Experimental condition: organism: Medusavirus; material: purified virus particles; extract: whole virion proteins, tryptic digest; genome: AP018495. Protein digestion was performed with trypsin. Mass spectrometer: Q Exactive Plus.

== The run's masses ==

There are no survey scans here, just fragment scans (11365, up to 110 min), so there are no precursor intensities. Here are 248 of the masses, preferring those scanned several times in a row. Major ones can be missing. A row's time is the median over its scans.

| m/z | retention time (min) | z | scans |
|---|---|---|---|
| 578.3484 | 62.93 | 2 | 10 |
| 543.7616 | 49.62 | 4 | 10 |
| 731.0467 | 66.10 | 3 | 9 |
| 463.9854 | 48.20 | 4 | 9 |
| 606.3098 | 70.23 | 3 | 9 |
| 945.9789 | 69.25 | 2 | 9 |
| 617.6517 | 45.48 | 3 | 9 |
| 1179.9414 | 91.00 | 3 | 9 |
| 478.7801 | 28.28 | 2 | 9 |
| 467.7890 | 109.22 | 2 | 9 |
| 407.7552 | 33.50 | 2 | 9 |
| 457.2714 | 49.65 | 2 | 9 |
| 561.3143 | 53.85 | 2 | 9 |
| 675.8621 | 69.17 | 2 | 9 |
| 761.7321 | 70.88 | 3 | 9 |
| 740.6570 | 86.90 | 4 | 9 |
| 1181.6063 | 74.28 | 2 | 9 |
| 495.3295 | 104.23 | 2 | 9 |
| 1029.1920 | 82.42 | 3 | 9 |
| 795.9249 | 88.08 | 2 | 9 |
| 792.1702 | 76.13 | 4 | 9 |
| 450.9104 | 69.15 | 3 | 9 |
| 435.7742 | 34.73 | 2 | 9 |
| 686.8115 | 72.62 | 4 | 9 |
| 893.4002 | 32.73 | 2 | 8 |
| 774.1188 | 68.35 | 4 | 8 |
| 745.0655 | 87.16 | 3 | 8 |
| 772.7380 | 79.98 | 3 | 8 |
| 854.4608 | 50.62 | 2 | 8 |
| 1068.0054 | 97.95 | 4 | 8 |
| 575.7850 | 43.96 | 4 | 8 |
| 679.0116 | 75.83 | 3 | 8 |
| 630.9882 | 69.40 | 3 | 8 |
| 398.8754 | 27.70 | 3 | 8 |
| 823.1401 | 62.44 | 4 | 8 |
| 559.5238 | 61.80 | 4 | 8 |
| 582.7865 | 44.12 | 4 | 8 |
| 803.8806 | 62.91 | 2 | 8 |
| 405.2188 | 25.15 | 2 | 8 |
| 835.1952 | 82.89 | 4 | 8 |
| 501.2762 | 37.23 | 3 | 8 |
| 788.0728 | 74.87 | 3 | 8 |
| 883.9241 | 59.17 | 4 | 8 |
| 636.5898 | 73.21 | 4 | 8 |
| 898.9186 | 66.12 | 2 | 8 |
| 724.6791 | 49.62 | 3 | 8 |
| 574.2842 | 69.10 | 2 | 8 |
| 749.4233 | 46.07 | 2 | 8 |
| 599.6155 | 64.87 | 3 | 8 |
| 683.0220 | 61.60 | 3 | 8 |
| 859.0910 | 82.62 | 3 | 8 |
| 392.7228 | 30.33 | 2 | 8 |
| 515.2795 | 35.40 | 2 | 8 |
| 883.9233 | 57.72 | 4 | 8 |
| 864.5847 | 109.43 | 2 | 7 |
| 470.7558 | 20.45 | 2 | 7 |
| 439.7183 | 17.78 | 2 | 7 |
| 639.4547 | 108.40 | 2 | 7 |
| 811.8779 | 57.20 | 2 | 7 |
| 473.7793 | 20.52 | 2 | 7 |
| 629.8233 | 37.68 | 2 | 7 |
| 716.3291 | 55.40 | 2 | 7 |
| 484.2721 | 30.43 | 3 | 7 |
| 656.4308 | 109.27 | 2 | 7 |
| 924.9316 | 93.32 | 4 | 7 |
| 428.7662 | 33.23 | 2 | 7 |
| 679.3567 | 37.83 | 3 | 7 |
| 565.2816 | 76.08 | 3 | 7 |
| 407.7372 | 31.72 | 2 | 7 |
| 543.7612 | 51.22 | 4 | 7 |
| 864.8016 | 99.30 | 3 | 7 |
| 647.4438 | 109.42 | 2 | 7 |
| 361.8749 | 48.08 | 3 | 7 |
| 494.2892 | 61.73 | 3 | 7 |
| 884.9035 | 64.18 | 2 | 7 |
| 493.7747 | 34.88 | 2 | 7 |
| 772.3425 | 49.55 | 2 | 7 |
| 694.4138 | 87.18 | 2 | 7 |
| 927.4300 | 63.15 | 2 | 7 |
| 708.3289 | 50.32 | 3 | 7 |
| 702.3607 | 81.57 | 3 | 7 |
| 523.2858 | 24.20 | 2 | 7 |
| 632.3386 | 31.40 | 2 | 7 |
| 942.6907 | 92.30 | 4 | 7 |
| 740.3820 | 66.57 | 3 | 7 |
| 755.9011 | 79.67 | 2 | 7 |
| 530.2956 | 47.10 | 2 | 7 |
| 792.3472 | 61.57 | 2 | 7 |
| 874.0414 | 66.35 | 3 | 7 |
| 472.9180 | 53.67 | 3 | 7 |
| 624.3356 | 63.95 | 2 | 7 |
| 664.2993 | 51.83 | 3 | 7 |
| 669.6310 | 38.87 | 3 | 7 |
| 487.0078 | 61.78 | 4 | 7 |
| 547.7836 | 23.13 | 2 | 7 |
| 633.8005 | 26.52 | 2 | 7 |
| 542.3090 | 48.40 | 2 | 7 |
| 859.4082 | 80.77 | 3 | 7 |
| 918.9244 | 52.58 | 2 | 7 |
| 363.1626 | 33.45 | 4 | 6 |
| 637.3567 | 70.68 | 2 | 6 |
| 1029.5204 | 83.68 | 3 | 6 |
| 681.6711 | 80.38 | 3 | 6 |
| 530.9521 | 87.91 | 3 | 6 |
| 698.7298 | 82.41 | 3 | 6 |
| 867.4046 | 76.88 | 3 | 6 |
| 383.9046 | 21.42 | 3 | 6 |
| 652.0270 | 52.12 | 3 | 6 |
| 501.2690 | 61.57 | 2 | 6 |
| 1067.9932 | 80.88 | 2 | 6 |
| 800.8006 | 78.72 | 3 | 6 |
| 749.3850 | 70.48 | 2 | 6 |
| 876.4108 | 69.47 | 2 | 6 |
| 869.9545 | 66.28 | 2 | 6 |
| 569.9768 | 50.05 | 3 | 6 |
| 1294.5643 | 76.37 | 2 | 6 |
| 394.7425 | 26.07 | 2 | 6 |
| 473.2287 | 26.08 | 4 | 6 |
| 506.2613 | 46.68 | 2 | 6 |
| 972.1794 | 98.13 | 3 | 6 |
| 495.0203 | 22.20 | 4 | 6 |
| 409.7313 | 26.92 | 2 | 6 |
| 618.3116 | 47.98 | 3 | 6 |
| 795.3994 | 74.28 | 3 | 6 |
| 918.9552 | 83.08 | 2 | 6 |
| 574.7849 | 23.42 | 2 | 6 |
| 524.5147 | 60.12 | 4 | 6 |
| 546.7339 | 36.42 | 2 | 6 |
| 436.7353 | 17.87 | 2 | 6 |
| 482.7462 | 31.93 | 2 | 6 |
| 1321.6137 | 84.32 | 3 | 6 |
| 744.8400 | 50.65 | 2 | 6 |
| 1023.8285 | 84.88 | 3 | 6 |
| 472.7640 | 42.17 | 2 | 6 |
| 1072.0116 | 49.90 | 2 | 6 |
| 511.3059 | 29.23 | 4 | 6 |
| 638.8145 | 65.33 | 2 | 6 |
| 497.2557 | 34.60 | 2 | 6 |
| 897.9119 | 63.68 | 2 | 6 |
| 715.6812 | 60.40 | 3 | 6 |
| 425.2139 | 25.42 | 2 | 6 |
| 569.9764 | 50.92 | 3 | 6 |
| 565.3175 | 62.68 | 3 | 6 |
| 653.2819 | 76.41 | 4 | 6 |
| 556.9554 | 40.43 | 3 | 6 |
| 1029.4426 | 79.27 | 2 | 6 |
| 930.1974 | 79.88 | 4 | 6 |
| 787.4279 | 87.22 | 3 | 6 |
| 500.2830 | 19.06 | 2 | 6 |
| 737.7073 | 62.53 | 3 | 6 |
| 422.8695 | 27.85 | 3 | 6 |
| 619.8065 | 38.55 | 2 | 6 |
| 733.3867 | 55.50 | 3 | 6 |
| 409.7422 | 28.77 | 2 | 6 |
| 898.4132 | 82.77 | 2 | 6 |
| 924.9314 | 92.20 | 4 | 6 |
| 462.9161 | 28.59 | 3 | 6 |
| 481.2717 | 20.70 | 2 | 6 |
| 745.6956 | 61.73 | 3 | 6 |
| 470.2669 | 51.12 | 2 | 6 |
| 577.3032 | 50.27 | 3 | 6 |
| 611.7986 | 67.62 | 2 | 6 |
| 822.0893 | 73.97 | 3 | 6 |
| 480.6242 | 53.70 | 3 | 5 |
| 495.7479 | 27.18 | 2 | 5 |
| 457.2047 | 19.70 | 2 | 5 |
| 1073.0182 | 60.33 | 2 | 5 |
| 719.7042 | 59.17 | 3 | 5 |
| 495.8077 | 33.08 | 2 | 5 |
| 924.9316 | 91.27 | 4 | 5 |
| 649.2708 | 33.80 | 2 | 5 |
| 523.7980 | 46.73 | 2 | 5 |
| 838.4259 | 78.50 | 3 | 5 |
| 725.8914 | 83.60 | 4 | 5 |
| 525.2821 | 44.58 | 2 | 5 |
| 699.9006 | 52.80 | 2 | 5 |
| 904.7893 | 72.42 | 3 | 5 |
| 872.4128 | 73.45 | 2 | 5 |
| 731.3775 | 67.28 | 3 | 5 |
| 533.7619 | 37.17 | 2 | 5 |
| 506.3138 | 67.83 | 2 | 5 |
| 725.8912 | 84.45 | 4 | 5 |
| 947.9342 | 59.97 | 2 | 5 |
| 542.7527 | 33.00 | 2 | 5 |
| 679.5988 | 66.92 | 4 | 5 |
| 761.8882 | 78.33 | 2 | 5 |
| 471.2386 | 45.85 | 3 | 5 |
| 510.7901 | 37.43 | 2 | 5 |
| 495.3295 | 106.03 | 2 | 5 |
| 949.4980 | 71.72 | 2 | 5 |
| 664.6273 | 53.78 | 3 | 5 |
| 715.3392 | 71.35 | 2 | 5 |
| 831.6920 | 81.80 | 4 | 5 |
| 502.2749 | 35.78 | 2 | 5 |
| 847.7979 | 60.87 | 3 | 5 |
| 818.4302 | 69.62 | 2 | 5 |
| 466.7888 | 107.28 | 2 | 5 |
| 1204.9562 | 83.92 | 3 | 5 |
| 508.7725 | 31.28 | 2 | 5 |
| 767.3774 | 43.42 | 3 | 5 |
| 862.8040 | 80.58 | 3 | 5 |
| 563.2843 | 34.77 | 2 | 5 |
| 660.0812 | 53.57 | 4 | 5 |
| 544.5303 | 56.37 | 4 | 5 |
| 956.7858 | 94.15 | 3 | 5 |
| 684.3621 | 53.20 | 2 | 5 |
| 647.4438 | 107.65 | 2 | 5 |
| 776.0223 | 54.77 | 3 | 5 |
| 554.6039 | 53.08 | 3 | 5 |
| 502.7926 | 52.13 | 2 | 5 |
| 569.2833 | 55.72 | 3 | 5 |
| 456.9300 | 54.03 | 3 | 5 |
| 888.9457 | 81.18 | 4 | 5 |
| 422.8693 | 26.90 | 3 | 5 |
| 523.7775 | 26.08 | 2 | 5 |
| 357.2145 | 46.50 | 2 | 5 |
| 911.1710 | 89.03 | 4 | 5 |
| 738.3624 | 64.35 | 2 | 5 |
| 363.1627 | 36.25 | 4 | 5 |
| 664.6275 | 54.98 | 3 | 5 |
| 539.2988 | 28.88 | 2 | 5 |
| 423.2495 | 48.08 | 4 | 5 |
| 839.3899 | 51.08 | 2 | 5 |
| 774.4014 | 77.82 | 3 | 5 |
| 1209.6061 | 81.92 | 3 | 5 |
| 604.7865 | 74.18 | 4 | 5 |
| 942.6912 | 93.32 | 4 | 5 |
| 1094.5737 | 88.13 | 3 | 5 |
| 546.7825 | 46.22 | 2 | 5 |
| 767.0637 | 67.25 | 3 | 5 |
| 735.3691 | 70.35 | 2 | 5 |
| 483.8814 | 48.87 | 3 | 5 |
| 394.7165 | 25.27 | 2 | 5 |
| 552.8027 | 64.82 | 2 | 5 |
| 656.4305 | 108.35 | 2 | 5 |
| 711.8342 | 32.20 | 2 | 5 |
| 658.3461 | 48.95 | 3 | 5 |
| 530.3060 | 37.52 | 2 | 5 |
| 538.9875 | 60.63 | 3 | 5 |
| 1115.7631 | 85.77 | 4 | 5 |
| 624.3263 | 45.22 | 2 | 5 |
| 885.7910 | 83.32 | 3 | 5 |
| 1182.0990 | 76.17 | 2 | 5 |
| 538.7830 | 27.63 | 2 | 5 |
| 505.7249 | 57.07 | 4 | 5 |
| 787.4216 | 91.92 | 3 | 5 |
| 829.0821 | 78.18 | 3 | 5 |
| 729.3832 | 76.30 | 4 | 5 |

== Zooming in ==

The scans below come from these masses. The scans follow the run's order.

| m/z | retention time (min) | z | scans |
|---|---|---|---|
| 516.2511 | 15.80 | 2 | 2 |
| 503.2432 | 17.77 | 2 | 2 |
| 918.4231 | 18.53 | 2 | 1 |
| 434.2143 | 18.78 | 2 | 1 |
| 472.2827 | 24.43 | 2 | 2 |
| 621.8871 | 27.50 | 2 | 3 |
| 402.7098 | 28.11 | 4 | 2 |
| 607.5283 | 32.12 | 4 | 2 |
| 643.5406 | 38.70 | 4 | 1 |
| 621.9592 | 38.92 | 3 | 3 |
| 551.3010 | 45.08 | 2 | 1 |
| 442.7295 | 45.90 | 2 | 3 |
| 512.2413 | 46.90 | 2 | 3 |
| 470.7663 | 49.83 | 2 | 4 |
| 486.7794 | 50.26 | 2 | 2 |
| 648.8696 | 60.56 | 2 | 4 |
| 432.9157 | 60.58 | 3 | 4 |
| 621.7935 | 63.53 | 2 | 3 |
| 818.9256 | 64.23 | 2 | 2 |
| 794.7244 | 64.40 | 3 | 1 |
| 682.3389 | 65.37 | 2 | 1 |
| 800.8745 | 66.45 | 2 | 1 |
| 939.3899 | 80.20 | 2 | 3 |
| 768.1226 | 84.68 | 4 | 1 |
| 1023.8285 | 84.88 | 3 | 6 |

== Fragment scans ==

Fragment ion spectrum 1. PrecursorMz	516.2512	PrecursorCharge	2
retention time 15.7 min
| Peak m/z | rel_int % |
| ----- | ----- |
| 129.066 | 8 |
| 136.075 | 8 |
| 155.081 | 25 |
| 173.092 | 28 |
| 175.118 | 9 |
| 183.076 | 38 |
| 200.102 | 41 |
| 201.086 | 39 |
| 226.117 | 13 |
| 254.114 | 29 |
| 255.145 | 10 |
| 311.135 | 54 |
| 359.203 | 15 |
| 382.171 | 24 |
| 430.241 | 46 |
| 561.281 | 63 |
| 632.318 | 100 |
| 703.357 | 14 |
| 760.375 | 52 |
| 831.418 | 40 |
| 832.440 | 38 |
Peak annotations: 175.118 y1 +R, 359.203 y3 +SP, 430.241 y4 +A, 561.281 y5 +M, 632.318 y6 +A, 703.357 y7 +A, 760.375 y8 +G, 831.418 y9 +A, 201.086 b2 +EA, 255.145 y2-17, 183.076 b2-18, 254.114 b3-18, 311.135 b4-18, 382.171 b5-18, 173.092 a2, 129.066 int(AG), 200.102 int(AAG)
Top candidate: EAAGAAMASPR
How sure: 0.99
Runners-up: none found

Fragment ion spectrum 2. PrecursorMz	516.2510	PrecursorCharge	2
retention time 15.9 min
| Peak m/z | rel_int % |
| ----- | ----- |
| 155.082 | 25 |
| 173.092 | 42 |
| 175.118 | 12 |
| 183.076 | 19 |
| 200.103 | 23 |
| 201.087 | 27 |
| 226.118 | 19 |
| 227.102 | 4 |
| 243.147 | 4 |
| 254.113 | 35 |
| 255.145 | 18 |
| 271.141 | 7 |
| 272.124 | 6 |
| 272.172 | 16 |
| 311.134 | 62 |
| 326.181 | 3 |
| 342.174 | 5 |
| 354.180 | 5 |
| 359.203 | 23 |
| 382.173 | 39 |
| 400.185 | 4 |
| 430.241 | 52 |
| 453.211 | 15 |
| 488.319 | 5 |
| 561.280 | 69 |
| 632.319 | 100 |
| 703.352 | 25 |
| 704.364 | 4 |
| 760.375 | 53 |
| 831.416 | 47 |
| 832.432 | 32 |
The same precursor as scan 1 and at about the same time. Shared peaks include that scan's y1, y3, y4, y5, y6, y7, y8 and y9.
Peak annotations: 175.118 y1 +R, 272.172 y2 +P, 359.203 y3 +S, 430.241 y4 +A, 561.280 y5 +M, 632.319 y6 +A, 703.352 y7 +A, 760.375 y8 +G, 831.416 y9 +A, 201.087 b2 +EA, 272.124 b3 +A, 400.185 b5 +GA, 255.145 y2-17, 342.174 y3-17, 183.076 b2-18, 254.113 b3-18, 311.134 b4-18, 382.173 b5-18, 453.211 b6-18, 173.092 a2, 200.103 int(AAG), 271.141 int(AAGA)
Top candidate: EAAGAAMASPR
How sure: 0.99
Runners-up: none found

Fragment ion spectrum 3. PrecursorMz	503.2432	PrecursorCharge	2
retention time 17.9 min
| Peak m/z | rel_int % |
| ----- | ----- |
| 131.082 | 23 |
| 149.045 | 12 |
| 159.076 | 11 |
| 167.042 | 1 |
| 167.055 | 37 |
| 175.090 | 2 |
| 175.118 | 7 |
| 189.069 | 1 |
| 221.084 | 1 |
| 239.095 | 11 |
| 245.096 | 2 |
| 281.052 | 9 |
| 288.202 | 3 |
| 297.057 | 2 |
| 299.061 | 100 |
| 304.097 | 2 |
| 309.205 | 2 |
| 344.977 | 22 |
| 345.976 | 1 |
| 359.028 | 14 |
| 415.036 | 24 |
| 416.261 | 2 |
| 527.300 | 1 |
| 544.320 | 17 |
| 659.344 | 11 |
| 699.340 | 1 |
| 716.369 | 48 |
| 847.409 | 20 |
Peak annotations: 175.118 y1 +R, 288.202 y2 +L, 416.261 y3 +Q, 544.320 y4 +Q, 659.344 y5 +D, 716.369 y6 +G, 847.409 y7 +M, 159.076 b2 +SA, 699.340 y6-17, 131.082 a2, 304.097 int(MGD)
Top candidate: SAMGDQQLR
How sure: 0.99
Runners-up: none found

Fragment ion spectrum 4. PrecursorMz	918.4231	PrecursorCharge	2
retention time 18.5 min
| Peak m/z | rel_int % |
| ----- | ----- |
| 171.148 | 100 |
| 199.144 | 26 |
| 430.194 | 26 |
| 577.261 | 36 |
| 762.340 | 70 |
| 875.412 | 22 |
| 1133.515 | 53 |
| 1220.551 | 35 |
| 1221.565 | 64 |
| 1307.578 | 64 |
Peak annotations: 577.261 y5, 762.340 y7 +GQ, 875.412 y8 +L, 1133.515 y12, 1220.551 y13 +S, 1307.578 y14 +S, 199.144 b2 +VV, 171.148 a2
Top candidate: VVGDSASSGGGSLGQSDNNK
How sure: 0.90
Runners-up: none found

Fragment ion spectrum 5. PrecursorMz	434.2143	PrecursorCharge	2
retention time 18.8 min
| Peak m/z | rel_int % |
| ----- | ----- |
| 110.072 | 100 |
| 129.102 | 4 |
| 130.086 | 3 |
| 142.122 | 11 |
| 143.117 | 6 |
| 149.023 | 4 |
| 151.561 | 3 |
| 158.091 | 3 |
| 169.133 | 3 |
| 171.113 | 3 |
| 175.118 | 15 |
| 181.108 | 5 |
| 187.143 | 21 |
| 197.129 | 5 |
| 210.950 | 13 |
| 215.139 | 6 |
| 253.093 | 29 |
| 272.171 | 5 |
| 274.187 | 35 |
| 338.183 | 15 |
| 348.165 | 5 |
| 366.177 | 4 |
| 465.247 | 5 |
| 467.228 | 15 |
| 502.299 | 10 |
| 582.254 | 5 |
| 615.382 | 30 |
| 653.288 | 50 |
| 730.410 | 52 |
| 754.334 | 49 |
Peak annotations: 175.118 y1 +R, 338.183 y2 +Y, 467.228 y3 +E, 582.254 y4 +D, 653.288 y5 +A, 754.334 y6 +T, 215.139 b2 +IT, 158.091 y1-17, 197.129 b2-18, 187.143 a2
Top candidate: ITADEYR
How sure: 0.95
Runners-up: none found

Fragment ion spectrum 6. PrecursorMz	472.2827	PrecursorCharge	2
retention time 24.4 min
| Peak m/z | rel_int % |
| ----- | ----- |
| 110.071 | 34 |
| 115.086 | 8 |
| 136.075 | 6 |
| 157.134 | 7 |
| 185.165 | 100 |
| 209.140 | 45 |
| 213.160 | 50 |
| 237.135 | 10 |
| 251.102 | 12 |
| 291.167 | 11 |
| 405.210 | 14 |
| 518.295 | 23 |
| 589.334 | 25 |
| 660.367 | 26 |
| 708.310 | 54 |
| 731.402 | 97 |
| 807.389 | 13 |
Peak annotations: 291.167 y3 +SGK, 405.210 y4 +N, 518.295 y5 +L, 589.334 y6 +A, 660.367 y7 +A, 731.402 y8 +A, 213.160 b2 +VL, 185.165 a2
Top candidate: VLAAALNSGK
How sure: 0.99
Runners-up: none found

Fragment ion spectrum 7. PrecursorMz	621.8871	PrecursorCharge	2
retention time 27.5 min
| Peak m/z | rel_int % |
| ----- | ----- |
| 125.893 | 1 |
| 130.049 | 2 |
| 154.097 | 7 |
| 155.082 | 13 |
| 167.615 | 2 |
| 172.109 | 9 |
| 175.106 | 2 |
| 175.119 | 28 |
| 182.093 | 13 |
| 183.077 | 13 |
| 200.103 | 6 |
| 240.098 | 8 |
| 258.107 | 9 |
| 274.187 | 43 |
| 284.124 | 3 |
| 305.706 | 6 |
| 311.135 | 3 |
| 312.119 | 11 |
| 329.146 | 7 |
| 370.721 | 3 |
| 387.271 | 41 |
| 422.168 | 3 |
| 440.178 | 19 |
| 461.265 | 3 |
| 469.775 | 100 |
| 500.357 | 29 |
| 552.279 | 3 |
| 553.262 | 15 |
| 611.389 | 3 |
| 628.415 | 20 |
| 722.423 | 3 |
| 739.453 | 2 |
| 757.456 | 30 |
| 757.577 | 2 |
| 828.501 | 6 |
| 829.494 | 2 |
Peak annotations: no ion series assigned
Top candidate: none found

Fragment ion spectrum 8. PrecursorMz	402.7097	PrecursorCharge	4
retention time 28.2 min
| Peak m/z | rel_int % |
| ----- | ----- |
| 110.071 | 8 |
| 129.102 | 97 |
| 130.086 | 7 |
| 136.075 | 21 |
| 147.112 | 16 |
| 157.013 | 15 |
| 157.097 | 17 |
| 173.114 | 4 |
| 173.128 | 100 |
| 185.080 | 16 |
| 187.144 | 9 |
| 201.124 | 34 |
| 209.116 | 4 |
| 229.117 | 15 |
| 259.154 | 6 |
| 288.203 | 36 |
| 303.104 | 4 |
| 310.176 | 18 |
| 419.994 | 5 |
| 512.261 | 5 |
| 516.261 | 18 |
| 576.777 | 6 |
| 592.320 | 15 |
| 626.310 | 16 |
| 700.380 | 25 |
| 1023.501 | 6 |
Peak annotations: 147.112 y1 +K, 310.176 y2 +Y, 700.380 y6, 1023.501 y9 +ADH, 512.261 y9^2+, 576.777 y10^2+ +E, 626.310 y11^2+ +V, 157.097 b2 +GV, 130.086 y1-17, 129.102 a2, 173.128 int(SI-28), 201.124 int(SI), 229.117 int(VE), 110.071 immonium H, 136.075 immonium Y
Top candidate: GVSIVEADHPHGVYK
How sure: 0.99
Runners-up: none found

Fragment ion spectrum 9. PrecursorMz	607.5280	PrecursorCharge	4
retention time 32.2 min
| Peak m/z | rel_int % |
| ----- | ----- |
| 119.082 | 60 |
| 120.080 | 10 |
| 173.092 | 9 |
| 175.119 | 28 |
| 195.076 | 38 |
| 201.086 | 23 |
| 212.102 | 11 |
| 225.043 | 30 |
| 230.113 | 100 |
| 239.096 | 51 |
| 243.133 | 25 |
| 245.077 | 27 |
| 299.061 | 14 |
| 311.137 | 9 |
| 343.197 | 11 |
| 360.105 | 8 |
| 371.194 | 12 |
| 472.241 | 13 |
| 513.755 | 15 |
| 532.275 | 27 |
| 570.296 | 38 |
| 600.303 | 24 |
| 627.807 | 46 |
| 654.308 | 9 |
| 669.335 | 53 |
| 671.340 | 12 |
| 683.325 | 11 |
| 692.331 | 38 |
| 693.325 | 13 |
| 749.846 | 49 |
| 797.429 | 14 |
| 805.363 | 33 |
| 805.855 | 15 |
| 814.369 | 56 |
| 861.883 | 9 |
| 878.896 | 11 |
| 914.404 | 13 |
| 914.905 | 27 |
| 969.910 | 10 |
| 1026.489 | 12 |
Peak annotations: 175.119 y1 +R, 532.275 y4 +EVE, 669.335 y5 +H, 797.429 y6 +K, 1026.489 y8 +ND, 513.755 y8^2+, 570.296 y9^2+ +L, 627.807 y10^2+ +D, 692.331 y11^2+ +E, 749.846 y12^2+ +D, 814.369 y13^2+ +E, 878.896 y14^2+ +E, 914.404 y15^2+ +A, 230.113 b2 +TQ, 343.197 b3 +L, 472.241 b4 +E, 600.303 b5 +Q, 671.340 b6 +A, 683.325 y11-18^2+, 805.363 y13-18^2+, 805.855 y13-17^2+, 969.910 y16-17^2+, 212.102 b2-18, 654.308 b6-17, 173.092 int(AE-28), 201.086 int(AE), 243.133 int(LE), 245.077 int(ED), 360.105 int(DED), 371.194 int(QLE), 914.905 y15^2+ 13C
Top candidate: TQLEQAEEDEDLNDKHEVER
How sure: 0.99
Runners-up: none found

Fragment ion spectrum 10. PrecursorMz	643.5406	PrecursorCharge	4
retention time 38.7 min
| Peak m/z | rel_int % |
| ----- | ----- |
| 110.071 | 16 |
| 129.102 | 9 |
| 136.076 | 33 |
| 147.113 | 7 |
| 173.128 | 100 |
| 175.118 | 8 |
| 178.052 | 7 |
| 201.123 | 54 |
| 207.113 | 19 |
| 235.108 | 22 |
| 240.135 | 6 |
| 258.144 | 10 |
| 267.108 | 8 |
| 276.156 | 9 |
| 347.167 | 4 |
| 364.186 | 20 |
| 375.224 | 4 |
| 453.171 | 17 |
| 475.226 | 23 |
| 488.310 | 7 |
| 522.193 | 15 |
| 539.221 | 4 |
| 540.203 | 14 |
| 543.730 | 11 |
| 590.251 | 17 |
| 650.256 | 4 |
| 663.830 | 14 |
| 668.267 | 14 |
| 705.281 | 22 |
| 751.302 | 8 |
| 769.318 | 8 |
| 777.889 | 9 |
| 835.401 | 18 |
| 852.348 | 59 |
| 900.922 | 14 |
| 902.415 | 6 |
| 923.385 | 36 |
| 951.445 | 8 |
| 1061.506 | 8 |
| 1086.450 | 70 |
Peak annotations: 147.113 y1 +K, 276.156 y2 +E, 375.224 y3 +V, 488.310 y4 +L, 1061.506 y9, 663.830 y11^2+ +HK, 777.889 y13^2+ +LD, 835.401 y14^2+ +D, 900.922 y15^2+ +M, 951.445 y16^2+ +T, 267.108 b2 +HE, 453.171 b4 +DA, 540.203 b5 +S, 668.267 b6 +Q, 769.318 b7 +T, 129.102 y1-18, 258.144 y2-18, 522.193 b5-18, 650.256 b6-18, 751.302 b7-18, 110.071 immonium H
Top candidate: HEDASQTMDLDHKEEAEDLVEK with an M+2 precursor
How sure: 0.99
Runners-up: none found

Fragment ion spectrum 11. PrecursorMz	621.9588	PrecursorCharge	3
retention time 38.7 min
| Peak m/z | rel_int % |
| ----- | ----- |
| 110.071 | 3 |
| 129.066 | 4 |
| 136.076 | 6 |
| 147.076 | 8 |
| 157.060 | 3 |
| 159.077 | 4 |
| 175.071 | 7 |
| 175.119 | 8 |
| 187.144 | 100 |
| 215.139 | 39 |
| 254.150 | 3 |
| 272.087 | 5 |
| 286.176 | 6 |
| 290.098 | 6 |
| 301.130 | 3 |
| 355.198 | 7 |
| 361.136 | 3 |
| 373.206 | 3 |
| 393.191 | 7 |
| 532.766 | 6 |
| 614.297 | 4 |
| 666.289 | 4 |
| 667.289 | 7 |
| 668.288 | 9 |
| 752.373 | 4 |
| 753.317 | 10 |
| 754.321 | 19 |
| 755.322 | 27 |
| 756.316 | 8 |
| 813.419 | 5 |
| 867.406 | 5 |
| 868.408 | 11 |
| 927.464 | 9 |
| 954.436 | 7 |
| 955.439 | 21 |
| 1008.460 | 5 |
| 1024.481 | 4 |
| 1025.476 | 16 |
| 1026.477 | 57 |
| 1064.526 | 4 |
Peak annotations: no ion series assigned
Top candidate: unknown

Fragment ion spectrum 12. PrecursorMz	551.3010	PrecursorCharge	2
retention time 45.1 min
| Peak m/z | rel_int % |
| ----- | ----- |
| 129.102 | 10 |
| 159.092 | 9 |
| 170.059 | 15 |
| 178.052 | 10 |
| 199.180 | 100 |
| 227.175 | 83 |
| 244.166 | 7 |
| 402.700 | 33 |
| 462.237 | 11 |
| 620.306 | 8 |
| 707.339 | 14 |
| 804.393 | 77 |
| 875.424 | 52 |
Peak annotations: 462.237 y3 +WEK, 620.306 y5 +SA, 707.339 y6 +S, 804.393 y7 +P, 402.700 y7^2+, 875.424 y8 +A, 227.175 b2 +LL, 129.102 y1-18, 199.180 a2, 159.092 immonium W
Top candidate: LLAPSSAWEK
How sure: 0.99
Runners-up: none found

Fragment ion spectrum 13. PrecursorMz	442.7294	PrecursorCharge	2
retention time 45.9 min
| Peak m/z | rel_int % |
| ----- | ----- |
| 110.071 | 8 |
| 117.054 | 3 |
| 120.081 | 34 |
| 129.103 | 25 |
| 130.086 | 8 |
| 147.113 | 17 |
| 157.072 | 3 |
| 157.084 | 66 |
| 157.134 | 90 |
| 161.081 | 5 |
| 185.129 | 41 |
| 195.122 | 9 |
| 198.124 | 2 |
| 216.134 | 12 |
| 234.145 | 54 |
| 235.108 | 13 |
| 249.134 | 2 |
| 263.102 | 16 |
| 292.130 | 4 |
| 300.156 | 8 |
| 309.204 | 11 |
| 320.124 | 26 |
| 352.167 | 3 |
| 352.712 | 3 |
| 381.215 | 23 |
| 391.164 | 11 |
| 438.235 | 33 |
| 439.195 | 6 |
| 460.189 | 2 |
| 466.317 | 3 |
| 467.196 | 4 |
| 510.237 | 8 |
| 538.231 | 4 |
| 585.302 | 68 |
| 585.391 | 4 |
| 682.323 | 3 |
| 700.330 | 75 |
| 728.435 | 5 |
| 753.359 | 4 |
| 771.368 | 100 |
Peak annotations: 147.113 y1 +K, 234.145 y2 +S, 381.215 y3 +F, 438.235 y4 +G, 585.302 y5 +F, 700.330 y6 +D, 771.368 y7 +A, 185.129 b2 +IA, 300.156 b3 +D, 129.103 y1-18, 130.086 y1-17, 216.134 y2-18, 682.323 y6-18, 753.359 y7-18, 157.134 a2, 235.108 int(FS), 263.102 int(DF), 292.130 int(GFS), 320.124 int(DFG), 352.167 int(FGF), 391.164 int(ADFG), 439.195 int(FGFS), 467.196 int(DFGF), 120.081 immonium F
Top candidate: IADFGFSK
How sure: 0.99
Runners-up: none found

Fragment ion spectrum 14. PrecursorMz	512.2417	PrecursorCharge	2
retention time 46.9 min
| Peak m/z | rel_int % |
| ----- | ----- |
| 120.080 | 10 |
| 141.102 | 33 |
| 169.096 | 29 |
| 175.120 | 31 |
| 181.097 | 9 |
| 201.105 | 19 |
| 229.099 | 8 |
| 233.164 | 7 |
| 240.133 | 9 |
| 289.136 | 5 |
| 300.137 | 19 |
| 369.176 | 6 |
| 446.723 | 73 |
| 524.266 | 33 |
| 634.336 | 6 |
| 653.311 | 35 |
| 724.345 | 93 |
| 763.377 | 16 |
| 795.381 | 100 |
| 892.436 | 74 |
Peak annotations: 175.120 y1 +R, 524.266 y4 +AFM, 653.311 y5 +E, 724.345 y6 +A, 795.381 y7 +A, 892.436 y8 +P, 446.723 y8^2+, 229.099 b2 +MP, 300.137 b3 +A, 289.136 y2-17, 201.105 a2, 141.102 int(PA-28), 169.096 int(PA), 240.133 int(PAA), 369.176 int(PAAE), 120.080 immonium F
Top candidate: MPAAEAFMR
How sure: 0.99
Runners-up: none found

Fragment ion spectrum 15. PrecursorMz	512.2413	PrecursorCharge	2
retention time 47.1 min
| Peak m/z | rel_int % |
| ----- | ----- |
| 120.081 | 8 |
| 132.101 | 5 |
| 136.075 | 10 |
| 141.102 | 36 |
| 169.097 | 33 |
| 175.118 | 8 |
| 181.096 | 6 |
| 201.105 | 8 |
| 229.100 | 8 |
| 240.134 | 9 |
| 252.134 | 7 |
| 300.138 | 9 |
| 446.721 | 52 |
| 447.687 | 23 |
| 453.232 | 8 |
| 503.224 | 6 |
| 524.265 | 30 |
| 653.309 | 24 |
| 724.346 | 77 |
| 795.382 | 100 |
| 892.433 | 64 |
The same precursor as scan 14 and at about the same time. The peaks in common include scan 14's b3, y1, y4, y5, y6, y7, y8 and y8^2+.
Peak annotations: 175.118 y1 +R, 453.232 y3 +FM, 524.265 y4 +A, 653.309 y5 +E, 724.346 y6 +A, 795.382 y7 +A, 892.433 y8 +P, 446.721 y8^2+, 229.100 b2 +MP, 300.138 b3 +A, 201.105 a2, 141.102 int(PA-28), 169.097 int(PA), 240.134 int(PAA), 120.081 immonium F
Top candidate: MPAAEAFMR
How sure: 0.99
Runners-up: none found

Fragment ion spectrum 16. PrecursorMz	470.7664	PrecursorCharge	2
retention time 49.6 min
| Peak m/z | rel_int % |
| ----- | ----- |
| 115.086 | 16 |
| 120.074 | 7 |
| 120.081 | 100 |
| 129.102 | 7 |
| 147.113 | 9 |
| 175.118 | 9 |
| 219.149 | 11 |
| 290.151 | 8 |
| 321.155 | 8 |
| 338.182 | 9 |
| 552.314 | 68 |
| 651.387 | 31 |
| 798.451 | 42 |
Peak annotations: 175.118 y1 +R, 338.182 y2 +Y, 552.314 y4 +TL, 651.387 y5 +V, 798.451 y6 +F, 290.151 b3 +AAF, 321.155 y2-17, 115.086 a2, 120.081 immonium F
Top candidate: AAFVTLYR
How sure: 0.98
Runners-up: none found

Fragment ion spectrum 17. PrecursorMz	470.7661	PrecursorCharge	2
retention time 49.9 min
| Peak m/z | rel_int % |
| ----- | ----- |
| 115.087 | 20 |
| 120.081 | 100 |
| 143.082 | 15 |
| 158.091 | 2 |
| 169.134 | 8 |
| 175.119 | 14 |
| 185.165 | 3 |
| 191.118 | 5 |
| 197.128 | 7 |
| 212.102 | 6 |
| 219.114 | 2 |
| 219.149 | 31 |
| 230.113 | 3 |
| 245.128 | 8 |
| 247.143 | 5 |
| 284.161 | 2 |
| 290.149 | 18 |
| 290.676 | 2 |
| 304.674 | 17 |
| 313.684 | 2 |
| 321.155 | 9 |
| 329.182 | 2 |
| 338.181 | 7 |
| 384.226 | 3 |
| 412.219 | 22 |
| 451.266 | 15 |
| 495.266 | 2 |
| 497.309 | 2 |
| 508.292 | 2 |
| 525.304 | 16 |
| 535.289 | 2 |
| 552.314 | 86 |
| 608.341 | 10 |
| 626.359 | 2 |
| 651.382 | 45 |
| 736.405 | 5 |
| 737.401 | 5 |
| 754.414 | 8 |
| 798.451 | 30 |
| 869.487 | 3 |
The same precursor as scan 16 and at about the same time. Recurring here: scan 16's b3, y1, y2, y4, y5 and y6.
Peak annotations: 175.119 y1 +R, 338.181 y2 +Y, 451.266 y3 +L, 552.314 y4 +T, 651.382 y5 +V, 798.451 y6 +F, 869.487 y7 +A, 143.082 b2 +AA, 290.149 b3 +F, 158.091 y1-17, 321.155 y2-17, 535.289 y4-17, 115.087 a2, 191.118 int(AF-28), 219.114 int(AF), 219.149 int(FV-28), 247.143 int(FV), 120.081 immonium F
Top candidate: AAFVTLYR
How sure: 0.99
Runners-up: none found

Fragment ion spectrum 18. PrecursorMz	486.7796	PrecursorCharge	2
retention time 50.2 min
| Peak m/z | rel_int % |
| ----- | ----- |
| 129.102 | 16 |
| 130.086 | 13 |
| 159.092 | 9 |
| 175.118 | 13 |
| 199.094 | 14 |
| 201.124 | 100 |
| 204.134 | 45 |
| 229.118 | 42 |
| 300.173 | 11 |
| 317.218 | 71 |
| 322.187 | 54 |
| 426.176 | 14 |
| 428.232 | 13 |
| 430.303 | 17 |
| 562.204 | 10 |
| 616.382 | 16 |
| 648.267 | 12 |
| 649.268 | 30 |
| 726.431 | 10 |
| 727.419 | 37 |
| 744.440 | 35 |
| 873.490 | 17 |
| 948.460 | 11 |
Peak annotations: 204.134 y2 +GK, 317.218 y3 +L, 430.303 y4 +I, 616.382 y5 +W, 744.440 y6 +Q, 873.490 y7 +E, 229.118 b2 +VE, 129.102 y1-18, 130.086 y1-17, 727.419 y6-17, 201.124 a2, 300.173 int(WI), 428.232 int(QWI), 159.092 immonium W
Top candidate: VEQWILGK
How sure: 0.99
Runners-up: none found

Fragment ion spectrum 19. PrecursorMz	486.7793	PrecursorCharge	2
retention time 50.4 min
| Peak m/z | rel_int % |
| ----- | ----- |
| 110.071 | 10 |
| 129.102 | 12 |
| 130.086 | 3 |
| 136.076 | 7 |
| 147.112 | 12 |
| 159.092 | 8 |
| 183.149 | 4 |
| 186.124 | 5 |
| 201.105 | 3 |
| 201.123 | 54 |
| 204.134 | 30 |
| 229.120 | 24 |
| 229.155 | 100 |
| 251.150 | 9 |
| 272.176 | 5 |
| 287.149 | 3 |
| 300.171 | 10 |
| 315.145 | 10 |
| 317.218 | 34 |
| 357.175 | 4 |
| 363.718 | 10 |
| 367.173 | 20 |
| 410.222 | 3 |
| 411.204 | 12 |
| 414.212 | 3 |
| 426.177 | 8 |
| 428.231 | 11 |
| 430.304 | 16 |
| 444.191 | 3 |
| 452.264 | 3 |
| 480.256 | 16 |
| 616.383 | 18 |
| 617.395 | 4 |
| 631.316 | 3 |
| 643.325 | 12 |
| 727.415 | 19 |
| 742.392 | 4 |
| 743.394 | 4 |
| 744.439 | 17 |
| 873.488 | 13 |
The same precursor as scan 18 and at about the same time. Shared peaks include scan 18's b2, y2, y3, y4, y5, y6 and y7.
Peak annotations: 147.112 y1 +K, 204.134 y2 +G, 317.218 y3 +L, 430.304 y4 +I, 616.383 y5 +W, 744.439 y6 +Q, 873.488 y7 +E, 229.120 b2 +VE, 357.175 b3 +Q, 129.102 y1-18, 130.086 y1-17, 186.124 y2-18, 727.415 y6-17, 201.123 a2, 272.176 int(WI-28), 287.149 int(QW-28), 300.171 int(WI), 315.145 int(QW), 426.177 int(EQW-18), 428.231 int(QWI), 444.191 int(EQW), 159.092 immonium W
Top candidate: VEQWILGK
How sure: 0.99
Runners-up: none found

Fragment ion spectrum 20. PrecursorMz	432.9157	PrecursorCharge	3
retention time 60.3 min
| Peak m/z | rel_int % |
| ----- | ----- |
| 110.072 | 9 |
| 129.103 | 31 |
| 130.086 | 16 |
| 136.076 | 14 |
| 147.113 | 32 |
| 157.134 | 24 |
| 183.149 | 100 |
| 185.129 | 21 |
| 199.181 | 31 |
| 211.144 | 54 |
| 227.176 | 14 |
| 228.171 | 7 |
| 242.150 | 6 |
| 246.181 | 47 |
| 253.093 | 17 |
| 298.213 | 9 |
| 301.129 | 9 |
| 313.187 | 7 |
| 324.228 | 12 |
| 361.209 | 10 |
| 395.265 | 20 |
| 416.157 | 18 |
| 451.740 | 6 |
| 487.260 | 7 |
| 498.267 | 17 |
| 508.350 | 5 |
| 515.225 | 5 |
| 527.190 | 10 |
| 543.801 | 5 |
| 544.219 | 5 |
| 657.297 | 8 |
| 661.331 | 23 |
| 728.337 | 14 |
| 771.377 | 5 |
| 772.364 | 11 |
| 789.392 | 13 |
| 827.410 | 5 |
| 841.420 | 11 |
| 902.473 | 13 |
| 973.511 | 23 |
Peak annotations: 147.113 y1 +K, 246.181 y2 +V, 361.209 y3 +D, 498.267 y4 +H, 661.331 y5 +Y, 789.392 y6 +Q, 902.473 y7 +L, 451.740 y7^2+, 973.511 y8 +A, 487.260 y8^2+, 543.801 y9^2+ +I, 211.144 b2 +PL, 324.228 b3 +I, 395.265 b4 +A, 508.350 b5 +L, 129.103 y1-18, 130.086 y1-17, 228.171 y2-18, 771.377 y6-18, 772.364 y6-17, 183.149 a2, 157.134 int(IA-28), 185.129 int(IA), 199.181 int(LI-28), 227.176 int(LI), 242.150 int(LQ), 253.093 int(HD), 298.213 int(LIA), 301.129 int(YH), 313.187 int(ALQ), 416.157 int(YHD), 515.225 int(YHDV), 544.219 int(QYHD), 110.072 immonium H, 136.076 immonium Y
Top candidate: PLIALQYHDVK
How sure: 0.99
Runners-up: none found

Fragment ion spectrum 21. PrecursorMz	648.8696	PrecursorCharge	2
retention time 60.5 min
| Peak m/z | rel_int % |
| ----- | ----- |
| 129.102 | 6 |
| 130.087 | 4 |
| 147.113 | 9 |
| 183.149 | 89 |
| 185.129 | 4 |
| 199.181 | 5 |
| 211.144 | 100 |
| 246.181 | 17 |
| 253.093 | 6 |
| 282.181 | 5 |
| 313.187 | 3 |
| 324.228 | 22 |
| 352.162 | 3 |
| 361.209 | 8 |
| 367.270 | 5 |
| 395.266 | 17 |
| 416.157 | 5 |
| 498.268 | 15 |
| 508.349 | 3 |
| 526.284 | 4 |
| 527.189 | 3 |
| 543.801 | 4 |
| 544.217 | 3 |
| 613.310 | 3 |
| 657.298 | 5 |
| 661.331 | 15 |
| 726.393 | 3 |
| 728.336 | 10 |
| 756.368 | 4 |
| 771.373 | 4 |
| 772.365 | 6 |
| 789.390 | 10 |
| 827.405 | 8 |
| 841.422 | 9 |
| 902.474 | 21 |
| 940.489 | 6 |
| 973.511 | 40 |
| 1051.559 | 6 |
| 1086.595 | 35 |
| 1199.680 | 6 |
The same neutral mass as scan 20, in a different charge state and at about the same time. Shared peaks include that scan's y2, y3, y4, y5, y6, y7, y8 and y9^2+.
Peak annotations: 147.113 y1 +K, 246.181 y2 +V, 361.209 y3 +D, 498.268 y4 +H, 661.331 y5 +Y, 789.390 y6 +Q, 902.474 y7 +L, 973.511 y8 +A, 1086.595 y9 +I, 543.801 y9^2+, 1199.680 y10 +L, 211.144 b2 +PL, 324.228 b3 +I, 395.266 b4 +A, 508.349 b5 +L, 1051.559 b9, 526.284 b9^2+, 129.102 y1-18, 130.087 y1-17, 771.373 y6-18, 772.365 y6-17, 183.149 a2, 367.270 a4, 185.129 int(IA), 253.093 int(HD), 313.187 int(ALQ), 352.162 int(HDV), 416.157 int(YHD), 544.217 int(QYHD)
Top candidate: PLIALQYHDVK
How sure: 0.99
Runners-up: none found

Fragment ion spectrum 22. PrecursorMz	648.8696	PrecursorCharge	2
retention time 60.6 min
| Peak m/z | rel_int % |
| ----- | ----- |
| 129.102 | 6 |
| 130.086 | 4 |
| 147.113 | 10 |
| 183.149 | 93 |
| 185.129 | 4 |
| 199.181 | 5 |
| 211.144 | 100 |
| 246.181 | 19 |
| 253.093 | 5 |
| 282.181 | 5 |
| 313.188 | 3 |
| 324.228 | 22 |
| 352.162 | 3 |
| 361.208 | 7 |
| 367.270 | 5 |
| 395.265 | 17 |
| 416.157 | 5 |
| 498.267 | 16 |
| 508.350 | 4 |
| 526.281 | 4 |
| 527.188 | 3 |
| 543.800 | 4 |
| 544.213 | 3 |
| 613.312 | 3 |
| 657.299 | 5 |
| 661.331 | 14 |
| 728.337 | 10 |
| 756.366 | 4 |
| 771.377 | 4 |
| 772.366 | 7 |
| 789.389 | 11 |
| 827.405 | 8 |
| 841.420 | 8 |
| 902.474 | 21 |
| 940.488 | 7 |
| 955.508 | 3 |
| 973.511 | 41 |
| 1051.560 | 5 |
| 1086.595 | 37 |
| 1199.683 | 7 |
The same precursor as scan 21 and at about the same time. The peaks in common include scan 21's y4, y5, y6, y7, y8, y9, y9^2+ and y10.
Peak annotations: 147.113 y1 +K, 246.181 y2 +V, 361.208 y3 +D, 498.267 y4 +H, 661.331 y5 +Y, 789.389 y6 +Q, 902.474 y7 +L, 973.511 y8 +A, 1086.595 y9 +I, 543.800 y9^2+, 1199.683 y10 +L, 211.144 b2 +PL, 324.228 b3 +I, 395.265 b4 +A, 508.350 b5 +L, 1051.560 b9, 526.281 b9^2+, 129.102 y1-18, 130.086 y1-17, 771.377 y6-18, 772.366 y6-17, 955.508 y8-18, 183.149 a2, 367.270 a4, 185.129 int(IA), 253.093 int(HD), 313.188 int(ALQ), 352.162 int(HDV), 416.157 int(YHD), 544.213 int(QYHD)
Top candidate: PLIALQYHDVK
How sure: 0.99
Runners-up: none found

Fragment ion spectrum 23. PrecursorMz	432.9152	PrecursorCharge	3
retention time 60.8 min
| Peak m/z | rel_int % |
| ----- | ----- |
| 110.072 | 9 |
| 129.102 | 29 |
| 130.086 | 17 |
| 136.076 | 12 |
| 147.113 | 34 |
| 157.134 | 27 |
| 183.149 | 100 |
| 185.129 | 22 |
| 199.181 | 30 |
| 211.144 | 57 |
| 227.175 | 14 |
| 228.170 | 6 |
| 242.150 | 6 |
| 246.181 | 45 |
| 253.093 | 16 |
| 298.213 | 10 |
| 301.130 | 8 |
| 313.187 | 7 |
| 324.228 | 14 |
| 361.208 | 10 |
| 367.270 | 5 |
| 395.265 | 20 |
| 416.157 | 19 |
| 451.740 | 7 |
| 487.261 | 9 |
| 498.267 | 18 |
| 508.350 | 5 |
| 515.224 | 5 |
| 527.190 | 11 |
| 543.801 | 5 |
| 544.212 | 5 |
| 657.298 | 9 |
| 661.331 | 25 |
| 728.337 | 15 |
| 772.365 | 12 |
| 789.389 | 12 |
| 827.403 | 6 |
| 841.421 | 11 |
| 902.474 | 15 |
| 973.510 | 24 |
Same neutral mass as scan 21, at another charge and at about the same time. The peaks in common include that scan's y2, y3, y4, y5, y6, y7, y8 and y9^2+.
Peak annotations: 147.113 y1 +K, 246.181 y2 +V, 361.208 y3 +D, 498.267 y4 +H, 661.331 y5 +Y, 789.389 y6 +Q, 902.474 y7 +L, 451.740 y7^2+, 973.510 y8 +A, 487.261 y8^2+, 543.801 y9^2+ +I, 211.144 b2 +PL, 324.228 b3 +I, 395.265 b4 +A, 508.350 b5 +L, 129.102 y1-18, 130.086 y1-17, 228.170 y2-18, 772.365 y6-17, 183.149 a2, 367.270 a4, 157.134 int(IA-28), 185.129 int(IA), 199.181 int(LI-28), 227.175 int(LI), 242.150 int(LQ), 253.093 int(HD), 298.213 int(LIA), 301.130 int(YH), 313.187 int(ALQ), 416.157 int(YHD), 515.224 int(YHDV), 544.212 int(QYHD), 110.072 immonium H, 136.076 immonium Y
Top candidate: PLIALQYHDVK
How sure: 0.99
Runners-up: none found

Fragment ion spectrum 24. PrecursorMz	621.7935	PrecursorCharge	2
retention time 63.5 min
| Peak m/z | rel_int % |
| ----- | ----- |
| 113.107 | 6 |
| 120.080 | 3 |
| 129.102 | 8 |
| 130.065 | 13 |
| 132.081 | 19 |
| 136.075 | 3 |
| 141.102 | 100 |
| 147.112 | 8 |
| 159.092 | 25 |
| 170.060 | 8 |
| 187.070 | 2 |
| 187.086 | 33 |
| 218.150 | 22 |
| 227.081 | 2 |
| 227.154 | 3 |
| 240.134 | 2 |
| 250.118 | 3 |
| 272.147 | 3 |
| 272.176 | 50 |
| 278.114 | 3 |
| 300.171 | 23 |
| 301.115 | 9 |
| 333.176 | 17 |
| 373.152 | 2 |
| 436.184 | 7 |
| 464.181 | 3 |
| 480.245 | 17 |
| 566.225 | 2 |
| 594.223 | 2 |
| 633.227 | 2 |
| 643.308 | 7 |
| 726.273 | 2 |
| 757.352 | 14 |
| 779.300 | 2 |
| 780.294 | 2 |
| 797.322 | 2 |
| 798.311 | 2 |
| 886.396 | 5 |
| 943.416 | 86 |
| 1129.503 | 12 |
Peak annotations: 147.112 y1 +K, 218.150 y2 +A, 333.176 y3 +D, 480.245 y4 +F, 643.308 y5 +Y, 757.352 y6 +N, 886.396 y7 +E, 943.416 y8 +G, 1129.503 y9 +W, 300.171 b2 +LW, 129.102 y1-18, 272.176 a2, 187.070 int(GE), 250.118 int(NY-28), 278.114 int(NY), 301.115 int(GEN), 373.152 int(WGE), 464.181 int(GENY), 120.080 immonium F, 136.075 immonium Y, 159.092 immonium W
Top candidate: LWGENYFDAK
How sure: 0.99
Runners-up: none found

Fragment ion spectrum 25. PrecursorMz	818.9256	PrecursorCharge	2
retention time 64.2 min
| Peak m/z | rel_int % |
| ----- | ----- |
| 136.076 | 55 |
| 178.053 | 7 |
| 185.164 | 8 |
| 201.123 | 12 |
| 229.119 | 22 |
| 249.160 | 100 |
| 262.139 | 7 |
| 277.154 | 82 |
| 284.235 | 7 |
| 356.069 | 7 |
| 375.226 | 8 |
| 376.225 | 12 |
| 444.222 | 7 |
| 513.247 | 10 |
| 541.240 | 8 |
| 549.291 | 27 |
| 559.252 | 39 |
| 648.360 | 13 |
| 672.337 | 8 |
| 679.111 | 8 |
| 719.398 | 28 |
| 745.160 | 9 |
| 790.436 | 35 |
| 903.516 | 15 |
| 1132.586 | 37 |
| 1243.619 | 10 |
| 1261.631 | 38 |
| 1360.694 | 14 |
Peak annotations: 262.139 y2 +DK, 549.291 y5 +TSV, 648.360 y6 +V, 719.398 y7 +A, 790.436 y8 +A, 903.516 y9 +L, 1132.586 y11 +ND, 1261.631 y12 +E, 1360.694 y13 +V, 277.154 b2 +YL, 376.225 b3 +V, 1243.619 y12-18, 672.337 y13-17^2+, 249.160 a2, 201.123 int(VT), 229.119 int(VE), 136.076 immonium Y
Top candidate: YLVENDLAAVTSVDK
How sure: 0.99
Runners-up: none found

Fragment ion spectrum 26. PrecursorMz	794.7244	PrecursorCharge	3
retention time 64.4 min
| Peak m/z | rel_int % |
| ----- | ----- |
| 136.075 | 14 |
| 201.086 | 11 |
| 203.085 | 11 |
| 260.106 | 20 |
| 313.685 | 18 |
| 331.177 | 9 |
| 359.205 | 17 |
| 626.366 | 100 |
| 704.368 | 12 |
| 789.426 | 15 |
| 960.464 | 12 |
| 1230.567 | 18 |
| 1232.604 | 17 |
Peak annotations: 359.205 y3 +PSR, 626.366 y6 +PGL, 313.685 y6^2+, 789.426 y7 +Y, 201.086 b2 +AE, 960.464 b8, 136.075 immonium Y
Top candidate: AEFYNHVVLSGGSTMYPGLPSR
How sure: 0.60
Runners-up: none found

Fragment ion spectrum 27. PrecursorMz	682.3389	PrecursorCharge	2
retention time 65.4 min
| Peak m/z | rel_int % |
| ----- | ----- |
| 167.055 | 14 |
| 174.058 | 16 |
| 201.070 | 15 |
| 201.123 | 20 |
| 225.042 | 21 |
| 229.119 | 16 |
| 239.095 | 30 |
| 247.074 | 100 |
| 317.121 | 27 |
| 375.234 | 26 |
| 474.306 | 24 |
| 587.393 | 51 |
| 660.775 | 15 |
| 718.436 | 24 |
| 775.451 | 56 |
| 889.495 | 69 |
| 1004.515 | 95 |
Peak annotations: 375.234 y3 +LSR, 474.306 y4 +V, 587.393 y5 +I, 718.436 y6 +M, 775.451 y7 +G, 889.495 y8 +N, 1004.515 y9 +D, 247.074 b2 +MD, 201.123 int(LS), 229.119 int(DI)
Top candidate: MDIDNGMIVLSR
How sure: 0.99
Runners-up: none found

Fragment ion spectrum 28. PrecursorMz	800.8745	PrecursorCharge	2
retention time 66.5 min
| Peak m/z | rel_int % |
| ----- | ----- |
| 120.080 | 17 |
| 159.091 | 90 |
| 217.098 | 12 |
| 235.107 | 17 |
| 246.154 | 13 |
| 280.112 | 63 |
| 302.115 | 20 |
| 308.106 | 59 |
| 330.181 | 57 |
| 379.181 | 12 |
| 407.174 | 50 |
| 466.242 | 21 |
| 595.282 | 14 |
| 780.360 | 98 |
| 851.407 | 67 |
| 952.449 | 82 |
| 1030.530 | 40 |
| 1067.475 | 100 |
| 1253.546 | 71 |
Peak annotations: 246.154 y2 +AR, 466.242 y4 +GY, 595.282 y5 +E, 780.360 y7 +GQ, 851.407 y8 +A, 952.449 y9 +T, 1067.475 y10 +D, 1253.546 y11 +W, 235.107 b2 +FS, 217.098 b2-18, 330.181 b3-18, 302.115 int(WD), 120.080 immonium F, 159.091 immonium W
Top candidate: FSLWDTAGQEGYAR
How sure: 0.99
Runners-up: none found

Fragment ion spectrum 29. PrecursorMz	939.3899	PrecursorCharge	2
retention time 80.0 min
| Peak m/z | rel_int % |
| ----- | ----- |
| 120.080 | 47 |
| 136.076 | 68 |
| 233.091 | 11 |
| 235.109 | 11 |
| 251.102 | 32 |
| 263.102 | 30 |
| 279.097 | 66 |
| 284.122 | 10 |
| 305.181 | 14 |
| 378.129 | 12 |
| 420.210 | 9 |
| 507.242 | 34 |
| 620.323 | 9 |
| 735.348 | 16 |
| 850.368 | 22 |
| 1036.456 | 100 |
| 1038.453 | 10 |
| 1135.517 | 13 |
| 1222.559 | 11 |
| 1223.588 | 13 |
Peak annotations: 305.181 y3 +SAK, 420.210 y4 +D, 507.242 y5 +S, 620.323 y6 +I, 735.348 y7 +D, 850.368 y8 +D, 1036.456 y9 +W, 1135.517 y10 +V, 1222.559 y11 +S, 279.097 b2 +YD, 251.102 a2, 235.109 int(DF-28), 263.102 int(DF), 378.129 int(DFD), 120.080 immonium F, 136.076 immonium Y
Top candidate: YDFDDSVWDDISDSAK
How sure: 0.99
Runners-up: none found

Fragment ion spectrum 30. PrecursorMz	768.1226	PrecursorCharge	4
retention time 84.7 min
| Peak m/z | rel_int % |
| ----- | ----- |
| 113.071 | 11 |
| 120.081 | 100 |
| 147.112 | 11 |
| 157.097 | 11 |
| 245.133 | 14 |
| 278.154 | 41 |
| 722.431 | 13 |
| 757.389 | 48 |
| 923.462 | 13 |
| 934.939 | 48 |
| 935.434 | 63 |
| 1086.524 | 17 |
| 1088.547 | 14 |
Peak annotations: 147.112 y1 +K, 278.154 y2 +M, 1086.524 y9, 934.939 y17^2+, 757.389 b7, 1088.547 b10 +PSF, 923.462 b9-18, 245.133 int(IM), 120.081 immonium F, 935.434 y17^2+ 13C
Top candidate: APEALFQPSFLGMESAGIHETTYNSIMK
How sure: 0.60
Runners-up: none found

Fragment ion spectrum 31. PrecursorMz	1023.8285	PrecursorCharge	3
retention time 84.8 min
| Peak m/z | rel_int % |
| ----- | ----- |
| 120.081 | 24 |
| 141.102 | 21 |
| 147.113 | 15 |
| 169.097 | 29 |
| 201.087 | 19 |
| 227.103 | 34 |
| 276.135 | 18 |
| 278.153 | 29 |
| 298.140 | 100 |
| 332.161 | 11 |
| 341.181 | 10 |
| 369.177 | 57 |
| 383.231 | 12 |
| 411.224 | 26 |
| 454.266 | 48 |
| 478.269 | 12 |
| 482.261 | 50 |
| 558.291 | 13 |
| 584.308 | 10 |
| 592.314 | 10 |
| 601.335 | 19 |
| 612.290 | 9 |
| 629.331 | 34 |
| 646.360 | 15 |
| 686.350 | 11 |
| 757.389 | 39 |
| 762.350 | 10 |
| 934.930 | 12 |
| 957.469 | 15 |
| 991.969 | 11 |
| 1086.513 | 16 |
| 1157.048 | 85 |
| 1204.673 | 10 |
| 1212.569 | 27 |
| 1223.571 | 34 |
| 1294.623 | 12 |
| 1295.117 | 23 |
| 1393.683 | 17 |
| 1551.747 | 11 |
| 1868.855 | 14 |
Peak annotations: 147.113 y1 +K, 278.153 y2 +M, 478.269 y4 +SI, 592.314 y5 +N, 957.469 y8 +TTY, 1086.513 y9 +E, 1223.571 y10 +H, 612.290 y10^2+, 1393.683 y12 +GI, 1551.747 y14 +SA, 1868.855 y17 +GME, 934.930 y17^2+, 1157.048 y21^2+, 1294.623 y23^2+ +FQ, 169.097 b2 +AP, 298.140 b3 +E, 369.177 b4 +A, 482.261 b5 +L, 629.331 b6 +F, 757.389 b7 +Q, 1212.569 y22-17^2+, 141.102 a2, 341.181 a4, 454.266 a5, 601.335 a6, 201.087 int(EA), 227.103 int(PE), 276.135 int(FQ), 332.161 int(PSF), 411.224 int(PEAL), 558.291 int(PEALF), 686.350 int(PEALFQ), 120.081 immonium F, 1295.117 y23^2+ 13C
Top candidate: APEALFQPSFLGMESAGIHETTYNSIMK
How sure: 0.99
Runners-up: none found

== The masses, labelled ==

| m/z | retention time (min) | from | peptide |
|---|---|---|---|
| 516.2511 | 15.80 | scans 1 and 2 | EAAGAAMASPR |
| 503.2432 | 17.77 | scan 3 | SAMGDQQLR |
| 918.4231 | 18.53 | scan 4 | VVGDSASSGGGSLGQSDNNK |
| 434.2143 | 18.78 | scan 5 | ITADEYR |
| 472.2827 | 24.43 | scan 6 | VLAAALNSGK |
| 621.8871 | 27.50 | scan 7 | unknown |
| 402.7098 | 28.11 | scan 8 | GVSIVEADHPHGVYK |
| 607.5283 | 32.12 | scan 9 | TQLEQAEEDEDLNDKHEVER |
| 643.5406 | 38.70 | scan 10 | HEDASQTMDLDHKEEAEDLVEK with an M+2 precursor |
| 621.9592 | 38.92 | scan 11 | unknown |
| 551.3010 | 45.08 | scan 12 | LLAPSSAWEK |
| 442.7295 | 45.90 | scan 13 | IADFGFSK |
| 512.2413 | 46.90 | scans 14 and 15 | MPAAEAFMR |
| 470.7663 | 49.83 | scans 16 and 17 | AAFVTLYR |
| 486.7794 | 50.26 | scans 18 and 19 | VEQWILGK |
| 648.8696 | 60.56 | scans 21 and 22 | PLIALQYHDVK |
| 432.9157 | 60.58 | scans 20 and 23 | PLIALQYHDVK |
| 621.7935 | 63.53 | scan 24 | LWGENYFDAK |
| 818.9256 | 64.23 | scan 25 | YLVENDLAAVTSVDK |
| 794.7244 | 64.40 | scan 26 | AEFYNHVVLSGGSTMYPGLPSR (uncertain) |
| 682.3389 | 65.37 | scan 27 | MDIDNGMIVLSR |
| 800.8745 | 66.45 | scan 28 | FSLWDTAGQEGYAR |
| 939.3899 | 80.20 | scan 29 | YDFDDSVWDDISDSAK |
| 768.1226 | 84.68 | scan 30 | APEALFQPSFLGMESAGIHETTYNSIMK (uncertain) |
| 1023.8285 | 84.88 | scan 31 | APEALFQPSFLGMESAGIHETTYNSIMK |